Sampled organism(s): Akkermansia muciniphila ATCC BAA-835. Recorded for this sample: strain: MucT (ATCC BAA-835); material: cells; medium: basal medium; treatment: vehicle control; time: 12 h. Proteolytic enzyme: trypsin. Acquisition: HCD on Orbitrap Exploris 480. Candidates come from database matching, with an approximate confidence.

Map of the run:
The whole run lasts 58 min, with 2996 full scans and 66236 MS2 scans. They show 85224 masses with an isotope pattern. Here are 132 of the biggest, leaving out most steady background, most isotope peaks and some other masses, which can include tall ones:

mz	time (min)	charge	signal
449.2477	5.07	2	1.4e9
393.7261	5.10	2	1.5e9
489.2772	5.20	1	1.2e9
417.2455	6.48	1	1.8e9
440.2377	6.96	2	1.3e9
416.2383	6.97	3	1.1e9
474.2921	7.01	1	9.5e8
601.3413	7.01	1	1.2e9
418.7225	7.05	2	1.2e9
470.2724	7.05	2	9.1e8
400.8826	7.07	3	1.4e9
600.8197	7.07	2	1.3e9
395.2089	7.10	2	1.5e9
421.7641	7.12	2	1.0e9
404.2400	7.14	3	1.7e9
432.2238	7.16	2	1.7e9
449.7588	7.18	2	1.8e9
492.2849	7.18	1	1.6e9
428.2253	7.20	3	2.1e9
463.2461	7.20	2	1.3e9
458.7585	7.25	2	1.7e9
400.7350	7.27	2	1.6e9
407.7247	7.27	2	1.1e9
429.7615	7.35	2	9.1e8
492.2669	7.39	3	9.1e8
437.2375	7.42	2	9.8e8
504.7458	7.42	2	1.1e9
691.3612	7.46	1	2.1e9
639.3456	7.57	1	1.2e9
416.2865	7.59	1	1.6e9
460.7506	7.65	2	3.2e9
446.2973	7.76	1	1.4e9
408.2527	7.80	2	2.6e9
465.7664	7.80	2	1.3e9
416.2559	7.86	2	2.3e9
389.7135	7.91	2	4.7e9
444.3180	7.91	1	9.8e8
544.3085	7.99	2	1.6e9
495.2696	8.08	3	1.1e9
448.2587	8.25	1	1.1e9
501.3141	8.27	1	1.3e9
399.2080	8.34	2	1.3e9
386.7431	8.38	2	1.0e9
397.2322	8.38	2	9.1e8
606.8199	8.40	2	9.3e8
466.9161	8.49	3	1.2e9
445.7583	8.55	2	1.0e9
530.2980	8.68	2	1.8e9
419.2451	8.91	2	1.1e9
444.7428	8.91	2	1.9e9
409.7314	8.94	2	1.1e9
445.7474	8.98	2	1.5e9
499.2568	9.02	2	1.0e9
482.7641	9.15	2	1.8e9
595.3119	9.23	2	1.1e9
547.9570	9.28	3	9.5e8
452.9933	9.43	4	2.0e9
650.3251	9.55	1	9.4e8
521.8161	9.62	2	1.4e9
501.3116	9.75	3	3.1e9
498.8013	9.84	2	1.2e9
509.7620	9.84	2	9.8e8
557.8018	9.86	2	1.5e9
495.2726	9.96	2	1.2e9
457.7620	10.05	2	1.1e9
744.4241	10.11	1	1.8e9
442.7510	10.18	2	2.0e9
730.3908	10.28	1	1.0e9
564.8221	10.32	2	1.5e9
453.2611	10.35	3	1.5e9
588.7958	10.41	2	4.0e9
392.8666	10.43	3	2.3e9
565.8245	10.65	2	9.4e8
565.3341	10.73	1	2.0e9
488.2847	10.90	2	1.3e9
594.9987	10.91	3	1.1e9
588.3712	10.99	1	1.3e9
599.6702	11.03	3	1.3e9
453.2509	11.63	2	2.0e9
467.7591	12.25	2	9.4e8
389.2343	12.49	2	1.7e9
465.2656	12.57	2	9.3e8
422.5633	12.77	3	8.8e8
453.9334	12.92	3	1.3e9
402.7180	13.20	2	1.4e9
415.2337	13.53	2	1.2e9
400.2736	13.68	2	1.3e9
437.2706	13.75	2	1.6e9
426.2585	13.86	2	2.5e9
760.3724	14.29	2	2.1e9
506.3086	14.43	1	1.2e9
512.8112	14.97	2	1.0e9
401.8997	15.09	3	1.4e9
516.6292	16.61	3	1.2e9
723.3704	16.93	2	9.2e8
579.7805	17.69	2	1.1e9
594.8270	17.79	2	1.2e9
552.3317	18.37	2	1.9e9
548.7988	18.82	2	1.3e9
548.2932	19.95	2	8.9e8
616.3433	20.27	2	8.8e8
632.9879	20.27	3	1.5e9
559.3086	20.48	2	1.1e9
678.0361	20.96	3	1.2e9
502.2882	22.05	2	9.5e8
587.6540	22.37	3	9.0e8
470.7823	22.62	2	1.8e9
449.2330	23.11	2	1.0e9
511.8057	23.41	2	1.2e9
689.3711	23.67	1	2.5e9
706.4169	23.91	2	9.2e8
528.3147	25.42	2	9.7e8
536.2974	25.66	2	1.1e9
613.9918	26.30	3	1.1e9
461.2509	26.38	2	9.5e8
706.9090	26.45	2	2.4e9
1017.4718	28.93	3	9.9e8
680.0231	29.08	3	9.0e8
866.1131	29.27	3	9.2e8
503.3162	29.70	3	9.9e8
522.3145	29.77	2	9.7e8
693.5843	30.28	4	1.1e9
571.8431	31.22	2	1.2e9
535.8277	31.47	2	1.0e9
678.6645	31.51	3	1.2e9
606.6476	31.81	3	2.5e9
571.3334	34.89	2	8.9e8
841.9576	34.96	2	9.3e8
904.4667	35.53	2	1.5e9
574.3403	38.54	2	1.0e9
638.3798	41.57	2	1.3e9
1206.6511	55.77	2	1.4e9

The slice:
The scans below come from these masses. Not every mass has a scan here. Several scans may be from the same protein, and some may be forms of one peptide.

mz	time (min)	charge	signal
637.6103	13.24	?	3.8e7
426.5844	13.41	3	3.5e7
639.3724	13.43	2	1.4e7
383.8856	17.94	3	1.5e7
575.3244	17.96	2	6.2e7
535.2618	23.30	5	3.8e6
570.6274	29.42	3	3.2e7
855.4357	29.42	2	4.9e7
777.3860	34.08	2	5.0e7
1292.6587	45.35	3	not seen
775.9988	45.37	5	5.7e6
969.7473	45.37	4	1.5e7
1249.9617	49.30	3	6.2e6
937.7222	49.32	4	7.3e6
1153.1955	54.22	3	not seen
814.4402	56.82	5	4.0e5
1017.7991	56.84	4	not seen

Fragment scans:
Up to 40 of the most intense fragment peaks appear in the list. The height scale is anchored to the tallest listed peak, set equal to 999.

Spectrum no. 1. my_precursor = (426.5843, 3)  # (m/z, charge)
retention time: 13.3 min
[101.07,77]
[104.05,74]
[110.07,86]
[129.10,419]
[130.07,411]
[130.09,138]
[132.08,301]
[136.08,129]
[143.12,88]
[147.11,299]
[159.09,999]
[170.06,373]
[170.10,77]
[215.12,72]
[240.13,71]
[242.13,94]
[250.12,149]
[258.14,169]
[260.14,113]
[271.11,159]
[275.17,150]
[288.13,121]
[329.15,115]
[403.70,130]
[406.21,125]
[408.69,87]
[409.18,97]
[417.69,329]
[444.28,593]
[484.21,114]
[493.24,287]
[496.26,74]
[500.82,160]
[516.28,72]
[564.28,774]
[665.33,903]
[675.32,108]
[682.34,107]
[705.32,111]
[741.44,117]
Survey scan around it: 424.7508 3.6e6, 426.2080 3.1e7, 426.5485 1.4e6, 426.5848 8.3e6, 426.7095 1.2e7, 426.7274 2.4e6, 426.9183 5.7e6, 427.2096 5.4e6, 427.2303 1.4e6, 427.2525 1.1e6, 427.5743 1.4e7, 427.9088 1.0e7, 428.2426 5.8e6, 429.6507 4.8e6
What each peak is:
y1-H2O	129.10
y1-NH3	130.09
imm(Y)	136.08
y1	147.11
a2	250.12
y7^2	444.28
y8^2	500.82
Peptide call: NYLPRPVYKK (90%)
Protein: Glutamine synthetase catalytic region (Amuc_1258, B2URJ8)
Further peaks fit a co-eluting peptide: WTASMQK, charge 2, m/z 426.21; its peaks: y2 275.17, b2 288.13, y3 406.21, y4 493.24, y5 564.28, y6 665.33

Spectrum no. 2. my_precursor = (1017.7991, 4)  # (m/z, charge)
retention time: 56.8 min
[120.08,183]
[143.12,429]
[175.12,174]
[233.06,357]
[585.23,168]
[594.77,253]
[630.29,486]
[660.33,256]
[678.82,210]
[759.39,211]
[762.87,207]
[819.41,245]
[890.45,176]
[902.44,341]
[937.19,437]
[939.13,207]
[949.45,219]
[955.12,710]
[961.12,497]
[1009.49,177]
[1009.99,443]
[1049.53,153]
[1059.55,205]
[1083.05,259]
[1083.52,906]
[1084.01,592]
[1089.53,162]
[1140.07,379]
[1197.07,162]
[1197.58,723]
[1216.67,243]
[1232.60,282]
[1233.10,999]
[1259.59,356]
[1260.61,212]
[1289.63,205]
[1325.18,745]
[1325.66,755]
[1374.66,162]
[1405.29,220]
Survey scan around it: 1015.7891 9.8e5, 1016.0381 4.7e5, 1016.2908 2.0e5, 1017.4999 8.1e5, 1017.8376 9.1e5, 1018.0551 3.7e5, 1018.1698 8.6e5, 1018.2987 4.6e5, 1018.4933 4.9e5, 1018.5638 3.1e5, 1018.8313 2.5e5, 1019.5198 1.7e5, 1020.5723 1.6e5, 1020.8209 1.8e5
What each peak is:
imm(F)	120.08
b11^2	594.77
b12^2	630.29
b13^2	678.82
b15^2	762.87
b16^2	819.41
y26^3	937.19
b20^2	1049.53
y19^2	1059.55
b12	1259.59
y26^2	1405.29
Peptide call: SGNEHRLGAHEAPPAIISIFLGDLLDEIIEQIEKGGTK (60%)
Protein: Glutamine synthetase catalytic region (Amuc_1258, B2URJ8), if the peptide is right

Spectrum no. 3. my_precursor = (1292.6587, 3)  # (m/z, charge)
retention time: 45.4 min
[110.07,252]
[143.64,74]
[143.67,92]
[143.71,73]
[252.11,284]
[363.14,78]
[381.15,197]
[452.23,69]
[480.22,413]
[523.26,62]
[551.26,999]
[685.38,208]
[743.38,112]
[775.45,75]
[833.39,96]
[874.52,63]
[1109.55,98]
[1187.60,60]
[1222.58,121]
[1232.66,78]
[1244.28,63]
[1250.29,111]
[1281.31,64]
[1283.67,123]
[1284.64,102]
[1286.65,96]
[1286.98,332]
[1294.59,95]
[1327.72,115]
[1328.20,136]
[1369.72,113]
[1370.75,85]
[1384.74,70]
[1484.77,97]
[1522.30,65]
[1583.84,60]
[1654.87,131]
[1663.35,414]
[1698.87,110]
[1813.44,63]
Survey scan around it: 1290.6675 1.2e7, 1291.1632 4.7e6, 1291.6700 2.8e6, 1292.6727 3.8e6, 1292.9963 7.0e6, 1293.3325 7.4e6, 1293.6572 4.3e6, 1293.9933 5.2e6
What each peak is:
imm(H)	110.07
b2	252.11
b3-H2O	363.14
b3	381.15
a4	452.23
b4	480.22
a5	523.26
b5	551.26
y11^2	685.38
b14-H2O^2	743.38
y6	775.45
b8	833.39
y7	874.52
b22-H2O^2	1187.60
b11	1222.58
y22-NH3^2	1283.67
precursor-H2O^3	1286.65
precursor-NH3^3	1286.98
y12	1484.77
y26^2	1522.30
y13	1583.84
y14	1654.87
y29^2	1663.35
y30^2	1698.87
Peptide call: HNEVAPGQFEIAPIFESQNLAVDHNMLVMEVLRK (90%)
Protein: Glutamine synthetase catalytic region (Amuc_1258, B2URJ8)

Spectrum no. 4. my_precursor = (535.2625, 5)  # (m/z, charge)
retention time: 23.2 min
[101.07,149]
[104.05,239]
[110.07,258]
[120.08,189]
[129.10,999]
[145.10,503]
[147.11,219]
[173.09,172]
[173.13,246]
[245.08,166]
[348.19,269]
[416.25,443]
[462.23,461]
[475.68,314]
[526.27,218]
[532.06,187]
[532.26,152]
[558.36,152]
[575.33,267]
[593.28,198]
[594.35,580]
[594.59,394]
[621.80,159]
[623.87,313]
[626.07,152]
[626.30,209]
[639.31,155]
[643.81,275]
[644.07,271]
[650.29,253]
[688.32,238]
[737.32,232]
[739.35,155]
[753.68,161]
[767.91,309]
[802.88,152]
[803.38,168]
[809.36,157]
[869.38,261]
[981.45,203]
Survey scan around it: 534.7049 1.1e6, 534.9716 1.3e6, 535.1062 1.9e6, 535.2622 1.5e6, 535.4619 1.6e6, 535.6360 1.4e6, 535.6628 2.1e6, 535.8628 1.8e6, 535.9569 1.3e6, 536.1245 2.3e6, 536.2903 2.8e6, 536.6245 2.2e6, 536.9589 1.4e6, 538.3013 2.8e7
What each peak is:
imm(M)	104.05
imm(H)	110.07
imm(F)	120.08
y1-H2O	129.10
a2	145.10
y1	147.11
b2	173.09
y4	348.19
y5	462.23
y6	593.28
y7	650.29
y13^2	688.32
y8	737.32
y10	981.45
Peptide call: TANKHDMVC(pam)LLHEKPFSGMNGSGK (25%)
Protein: Glutamine synthetase catalytic region (Amuc_1258, B2URJ8), if the peptide is right

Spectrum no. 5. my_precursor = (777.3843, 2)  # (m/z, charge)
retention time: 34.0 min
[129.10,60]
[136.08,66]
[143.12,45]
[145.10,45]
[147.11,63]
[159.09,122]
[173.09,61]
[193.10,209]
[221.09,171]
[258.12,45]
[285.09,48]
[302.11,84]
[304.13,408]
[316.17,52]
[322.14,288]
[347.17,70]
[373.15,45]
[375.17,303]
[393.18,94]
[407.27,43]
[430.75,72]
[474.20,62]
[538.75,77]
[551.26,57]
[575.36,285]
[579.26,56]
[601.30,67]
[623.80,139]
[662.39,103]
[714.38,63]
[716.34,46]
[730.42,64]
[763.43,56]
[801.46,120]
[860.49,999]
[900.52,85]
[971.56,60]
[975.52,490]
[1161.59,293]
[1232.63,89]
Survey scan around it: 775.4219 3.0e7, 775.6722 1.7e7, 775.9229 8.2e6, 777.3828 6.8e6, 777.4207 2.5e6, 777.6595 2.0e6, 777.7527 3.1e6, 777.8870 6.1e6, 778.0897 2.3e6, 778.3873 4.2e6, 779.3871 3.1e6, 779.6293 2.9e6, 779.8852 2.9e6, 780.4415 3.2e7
What each peak is:
y1-H2O	129.10
imm(Y)	136.08
int. TA-CO	145.10
y1	147.11
imm(W)	159.09
int. TA	173.09
a2	193.10
b2	221.09
int. AW	258.12
int. WD	302.11
b3-H2O	304.13
int. PAF	316.17
b3	322.14
int. AWD	373.15
b4-H2O	375.17
b4	393.18
y3	407.27
y8^2	430.75
int. TAWD	474.20
a5	551.26
y5	575.36
b5	579.26
int. PTSPAF	601.30
y6	662.39
y7	763.43
y8	860.49
y9	975.52
y10	1161.59
y11	1232.63
Peptide call: GYTAWDPTSPAFIK (99%)
Protein: Glutamine synthetase catalytic region (Amuc_1258, B2URJ8)
Further peaks fit a co-eluting peptide: AVISVHCHNDLGLAVANSLAAVR, charge 3, m/z 777.42; its peaks: y7 730.42, y8 801.46, y9 900.52, y10 971.56

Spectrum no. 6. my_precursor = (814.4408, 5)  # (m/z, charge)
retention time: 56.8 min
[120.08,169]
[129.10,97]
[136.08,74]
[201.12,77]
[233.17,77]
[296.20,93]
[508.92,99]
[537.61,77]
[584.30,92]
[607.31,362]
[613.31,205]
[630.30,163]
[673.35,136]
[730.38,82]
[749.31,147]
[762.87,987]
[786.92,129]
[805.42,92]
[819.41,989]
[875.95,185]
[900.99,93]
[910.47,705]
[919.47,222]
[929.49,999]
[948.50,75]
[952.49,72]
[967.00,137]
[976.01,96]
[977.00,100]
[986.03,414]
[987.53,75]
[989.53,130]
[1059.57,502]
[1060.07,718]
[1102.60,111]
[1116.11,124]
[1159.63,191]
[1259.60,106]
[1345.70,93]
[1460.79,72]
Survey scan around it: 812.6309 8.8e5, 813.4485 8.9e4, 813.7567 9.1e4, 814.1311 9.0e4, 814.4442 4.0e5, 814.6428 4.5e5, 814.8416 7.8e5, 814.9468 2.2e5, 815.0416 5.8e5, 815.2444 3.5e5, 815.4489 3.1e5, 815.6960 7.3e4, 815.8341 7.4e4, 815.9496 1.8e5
What each peak is:
imm(F)	120.08
y1-H2O	129.10
int. IS	201.12
b15^3	508.92
b17^3	584.30
b18^3	613.31
b12^2	630.30
y13^2	730.38
b15^2	762.87
y14^2	786.92
b16^2	819.41
b17^2	875.95
y16^2	900.99
b18-H2O^2	910.47
b18^2	919.47
y17^2	929.49
b19-H2O^2	967.00
b19^2	976.01
y18^2	986.03
y9	989.53
y19^2	1059.57
y19^2+i	1060.07
y10	1102.60
y20^2	1116.11
y21^2	1159.63
b12	1259.60
Peptide call: SGNEHRLGAHEAPPAIISIFLGDLLDEIIEQIEKGGTK (90%)
Protein: Glutamine synthetase catalytic region (Amuc_1258, B2URJ8)

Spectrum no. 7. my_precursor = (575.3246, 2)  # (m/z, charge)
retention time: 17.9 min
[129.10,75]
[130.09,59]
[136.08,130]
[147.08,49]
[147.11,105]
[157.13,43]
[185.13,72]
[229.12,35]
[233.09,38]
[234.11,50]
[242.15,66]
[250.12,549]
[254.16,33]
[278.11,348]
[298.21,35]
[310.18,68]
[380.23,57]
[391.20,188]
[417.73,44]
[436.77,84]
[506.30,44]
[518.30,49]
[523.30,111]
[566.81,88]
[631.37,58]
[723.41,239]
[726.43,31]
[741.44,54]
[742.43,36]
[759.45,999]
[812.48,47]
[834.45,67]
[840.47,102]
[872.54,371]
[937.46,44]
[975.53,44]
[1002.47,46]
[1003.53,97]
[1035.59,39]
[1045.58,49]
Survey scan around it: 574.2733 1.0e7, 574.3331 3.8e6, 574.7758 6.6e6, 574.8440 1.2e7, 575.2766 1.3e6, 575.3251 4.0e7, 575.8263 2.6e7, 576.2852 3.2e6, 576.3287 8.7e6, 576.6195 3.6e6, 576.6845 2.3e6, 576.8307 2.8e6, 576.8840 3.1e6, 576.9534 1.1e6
Relative to scan 1, the neutral mass is about 128.10 Da lighter. Shared peaks include scan 1's y1. Shifted by that mass, divided by the ion's charge: scan 1's y7^2 to 380.23 (y6^2 here), y8^2 to 436.77 (y7^2 here).
What each peak is:
y1-H2O	129.10
y1-NH3	130.09
imm(Y)	136.08
y1	147.11
a2	250.12
int. PR	254.16
b2	278.11
y2	310.18
y6^2	380.23
b3	391.20
y7^2	436.77
y4	506.30
y8^2	518.30
precursor-NH3^2	566.81
y6-NH3	742.43
y6	759.45
a7	812.48
b7	840.47
y7	872.54
a8	975.53
b8	1003.53
y8	1035.59
Peptide call: NYLPRPVYK (99%)
Protein: Glutamine synthetase catalytic region (Amuc_1258, B2URJ8)

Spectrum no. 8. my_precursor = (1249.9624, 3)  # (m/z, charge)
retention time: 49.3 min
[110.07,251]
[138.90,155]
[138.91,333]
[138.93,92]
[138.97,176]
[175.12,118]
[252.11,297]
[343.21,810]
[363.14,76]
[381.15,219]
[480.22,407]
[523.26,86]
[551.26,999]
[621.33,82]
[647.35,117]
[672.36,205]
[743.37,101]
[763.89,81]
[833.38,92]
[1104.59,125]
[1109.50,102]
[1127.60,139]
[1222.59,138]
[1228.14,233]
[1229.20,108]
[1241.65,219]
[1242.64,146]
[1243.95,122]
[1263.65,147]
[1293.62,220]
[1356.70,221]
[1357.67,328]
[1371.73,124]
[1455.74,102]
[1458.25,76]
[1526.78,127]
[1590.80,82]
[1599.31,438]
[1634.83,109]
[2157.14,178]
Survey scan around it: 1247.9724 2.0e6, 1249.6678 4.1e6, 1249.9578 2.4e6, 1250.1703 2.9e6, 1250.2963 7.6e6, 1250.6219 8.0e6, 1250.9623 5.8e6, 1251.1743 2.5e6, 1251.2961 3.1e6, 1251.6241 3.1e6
Against scan 3, this peptide measures about 128.09 Da lighter. Shared peaks include scan 3's b2, b3, b4, b5, b8 and b11. Shifted by that mass, divided by the ion's charge: scan 3's y6 to 647.35 (y5 here), y11^2 to 621.33 (y10^2 here), y13 to 1455.74 (y12 here), y14 to 1526.78 (y13 here), y26^2 to 1458.25 (y25^2 here).
What each peak is:
imm(H)	110.07
y1	175.12
b2	252.11
b3-H2O	363.14
b3	381.15
b4	480.22
a5	523.26
b5	551.26
y10^2	621.33
y5	647.35
b14-H2O^2	743.37
y13^2	763.89
b8	833.38
y9	1104.59
b10	1109.50
b11	1222.59
y21^2	1228.14
y10	1241.65
precursor-H2O^3	1243.95
y22^2	1263.65
b12	1293.62
y12	1455.74
y25^2	1458.25
y13	1526.78
y28-NH3^2	1590.80
y28^2	1599.31
y29^2	1634.83
Peptide call: HNEVAPGQFEIAPIFESQNLAVDHNMLVMEVLR (90%)
Protein: Glutamine synthetase catalytic region (Amuc_1258, B2URJ8)

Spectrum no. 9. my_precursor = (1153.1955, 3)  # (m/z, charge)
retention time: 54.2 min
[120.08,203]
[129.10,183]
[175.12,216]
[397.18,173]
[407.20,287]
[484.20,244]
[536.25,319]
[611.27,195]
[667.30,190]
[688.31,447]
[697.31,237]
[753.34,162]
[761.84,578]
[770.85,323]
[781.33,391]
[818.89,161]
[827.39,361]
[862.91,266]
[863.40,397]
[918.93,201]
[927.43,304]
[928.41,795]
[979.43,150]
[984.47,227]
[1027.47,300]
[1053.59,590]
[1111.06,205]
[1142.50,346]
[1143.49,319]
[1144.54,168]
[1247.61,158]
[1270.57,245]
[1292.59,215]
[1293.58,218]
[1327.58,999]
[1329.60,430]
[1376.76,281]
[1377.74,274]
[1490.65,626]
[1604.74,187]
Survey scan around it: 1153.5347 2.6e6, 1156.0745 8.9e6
What each peak is:
imm(F)	120.08
y1	175.12
y3	407.20
b4	484.20
y4	536.25
b12^2	611.27
y5	667.30
b14-H2O^2	688.31
b14^2	697.31
b15-H2O^2	761.84
b15^2	770.85
y6	781.33
b16-NH3^2	818.89
b16^2	827.39
b17^2	862.91
b17^2+i	863.40
b18-NH3^2	918.93
b18^2	927.43
y7	928.41
b9	979.43
y8	1027.47
y9	1142.50
y10	1270.57
b13	1292.59
y11	1327.58
b25-H2O^2	1329.60
y12	1490.65
Peptide call: MHTNPPSDVGNAATFIAEIYGQDVFNMETMR isolated at M+1 (90%)
Protein: Glutamine synthetase catalytic region (Amuc_1258, B2URJ8)

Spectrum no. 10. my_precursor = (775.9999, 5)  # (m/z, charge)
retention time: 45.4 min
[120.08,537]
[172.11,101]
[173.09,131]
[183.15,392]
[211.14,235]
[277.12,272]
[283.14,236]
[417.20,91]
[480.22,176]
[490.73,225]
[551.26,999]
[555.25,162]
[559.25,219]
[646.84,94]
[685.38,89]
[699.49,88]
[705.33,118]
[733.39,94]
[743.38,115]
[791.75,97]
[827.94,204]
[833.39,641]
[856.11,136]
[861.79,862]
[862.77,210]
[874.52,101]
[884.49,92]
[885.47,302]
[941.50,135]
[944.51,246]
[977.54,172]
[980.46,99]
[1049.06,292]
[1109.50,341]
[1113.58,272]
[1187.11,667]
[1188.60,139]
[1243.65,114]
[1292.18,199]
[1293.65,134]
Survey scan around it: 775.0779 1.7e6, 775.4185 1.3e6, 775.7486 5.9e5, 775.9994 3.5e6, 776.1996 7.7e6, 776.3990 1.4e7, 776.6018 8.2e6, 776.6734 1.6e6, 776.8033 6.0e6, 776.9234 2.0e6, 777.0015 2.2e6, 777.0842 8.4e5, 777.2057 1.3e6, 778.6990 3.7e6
Same neutral mass as scan 3, in a different charge state and at about the same time. Shared peaks include that scan's b4, b5, b8, y7 and y11^2.
What each peak is:
imm(F)	120.08
int. PI-CO	183.15
int. PI	211.14
int. FE	277.12
int. PGQ	283.14
b8^2	417.20
b4	480.22
b9^2	490.73
b5	551.26
b10^2	555.25
int. PGQFE	559.25
y11^2	685.38
b7	705.33
b14-H2O^2	743.38
y20^3	791.75
y14^2	827.94
b8	833.39
y22^3	861.79
y7	874.52
y15^2	884.49
y23^3	885.47
y16^2	941.50
b9	980.46
y18^2	1049.06
b10	1109.50
y19^2	1113.58
y20^2	1187.11
y21^2	1243.65
y22^2	1292.18
Peptide call: HNEVAPGQFEIAPIFESQNLAVDHNMLVMEVLRK (99%)
Protein: Glutamine synthetase catalytic region (Amuc_1258, B2URJ8)

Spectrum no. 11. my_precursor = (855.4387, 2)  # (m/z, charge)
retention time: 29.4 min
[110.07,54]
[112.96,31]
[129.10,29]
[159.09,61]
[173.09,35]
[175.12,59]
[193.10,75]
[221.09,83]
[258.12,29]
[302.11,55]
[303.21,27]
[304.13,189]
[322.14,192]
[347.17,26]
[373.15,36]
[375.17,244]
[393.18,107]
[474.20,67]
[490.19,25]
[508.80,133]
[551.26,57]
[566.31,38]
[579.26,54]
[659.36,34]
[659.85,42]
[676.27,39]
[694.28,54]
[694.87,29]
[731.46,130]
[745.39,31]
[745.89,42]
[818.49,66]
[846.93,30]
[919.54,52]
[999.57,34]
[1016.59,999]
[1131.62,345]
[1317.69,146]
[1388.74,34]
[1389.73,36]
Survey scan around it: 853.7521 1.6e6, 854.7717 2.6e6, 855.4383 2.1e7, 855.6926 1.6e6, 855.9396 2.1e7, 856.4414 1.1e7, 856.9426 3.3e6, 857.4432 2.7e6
Against scan 5, the neutral mass is about 156.11 Da heavier. The peaks in common include scan 5's b2, b3, b4 and b5. Moved by the same mass: scan 5's y1 to 303.21 (y2 here), y5 to 731.46 (y6 here), y6 to 818.49 (y7 here), y7 to 919.54 (y8 here), y8 to 1016.59 (y9 here).
What each peak is:
imm(W)	159.09
int. TA	173.09
y1	175.12
a2	193.10
b2	221.09
int. AW	258.12
int. WD	302.11
y2	303.21
b3-H2O	304.13
b3	322.14
int. AWD	373.15
b4-H2O	375.17
b4	393.18
int. TAWD	474.20
y9^2	508.80
a5	551.26
y10^2	566.31
b5	579.26
y11^2	659.36
b6-H2O	676.27
b6	694.28
y12^2	694.87
y6	731.46
y13^2	745.39
y13^2+i	745.89
y7	818.49
y8	919.54
y9	1016.59
y10	1131.62
y11	1317.69
y12	1388.74
y12+i	1389.73
Peptide call: GYTAWDPTSPAFIKR (99%)
Protein: Glutamine synthetase catalytic region (Amuc_1258, B2URJ8)

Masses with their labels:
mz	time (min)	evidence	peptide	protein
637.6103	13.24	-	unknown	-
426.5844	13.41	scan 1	NYLPRPVYKK	Glutamine synthetase catalytic region (B2URJ8)
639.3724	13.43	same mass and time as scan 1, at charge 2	NYLPRPVYKK	Glutamine synthetase catalytic region (B2URJ8)
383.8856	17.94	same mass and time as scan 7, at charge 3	NYLPRPVYK	Glutamine synthetase catalytic region (B2URJ8)
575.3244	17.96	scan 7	NYLPRPVYK	Glutamine synthetase catalytic region (B2URJ8)
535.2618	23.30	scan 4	TANKHDMVC(pam)LLHEKPFSGMNGSGK (only a guess)	Glutamine synthetase catalytic region (B2URJ8), if the peptide is right
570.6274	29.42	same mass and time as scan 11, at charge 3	GYTAWDPTSPAFIKR	Glutamine synthetase catalytic region (B2URJ8)
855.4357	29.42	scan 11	GYTAWDPTSPAFIKR	Glutamine synthetase catalytic region (B2URJ8)
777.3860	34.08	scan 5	GYTAWDPTSPAFIK	Glutamine synthetase catalytic region (B2URJ8)
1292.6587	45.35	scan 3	HNEVAPGQFEIAPIFESQNLAVDHNMLVMEVLRK	Glutamine synthetase catalytic region (B2URJ8)
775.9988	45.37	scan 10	HNEVAPGQFEIAPIFESQNLAVDHNMLVMEVLRK	Glutamine synthetase catalytic region (B2URJ8)
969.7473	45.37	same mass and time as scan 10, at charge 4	HNEVAPGQFEIAPIFESQNLAVDHNMLVMEVLRK	Glutamine synthetase catalytic region (B2URJ8)
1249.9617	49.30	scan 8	HNEVAPGQFEIAPIFESQNLAVDHNMLVMEVLR	Glutamine synthetase catalytic region (B2URJ8)
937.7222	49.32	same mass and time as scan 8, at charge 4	HNEVAPGQFEIAPIFESQNLAVDHNMLVMEVLR	Glutamine synthetase catalytic region (B2URJ8)
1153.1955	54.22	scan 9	MHTNPPSDVGNAATFIAEIYGQDVFNMETMR isolated at M+1	Glutamine synthetase catalytic region (B2URJ8)
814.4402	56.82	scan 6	SGNEHRLGAHEAPPAIISIFLGDLLDEIIEQIEKGGTK	Glutamine synthetase catalytic region (B2URJ8)
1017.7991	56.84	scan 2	SGNEHRLGAHEAPPAIISIFLGDLLDEIIEQIEKGGTK (uncertain)	Glutamine synthetase catalytic region (B2URJ8), if the peptide is right

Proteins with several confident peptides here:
- Scans 1, 3, 5, 6, 7, 8, 9, 10 and 11: 8 peptides of Glutamine synthetase catalytic region (Amuc_1258, B2URJ8). These scans cover residues 1-41, 135-149, 278-311 and 387-424 of its 703 residues. Scans 2 and 4 may belong here too.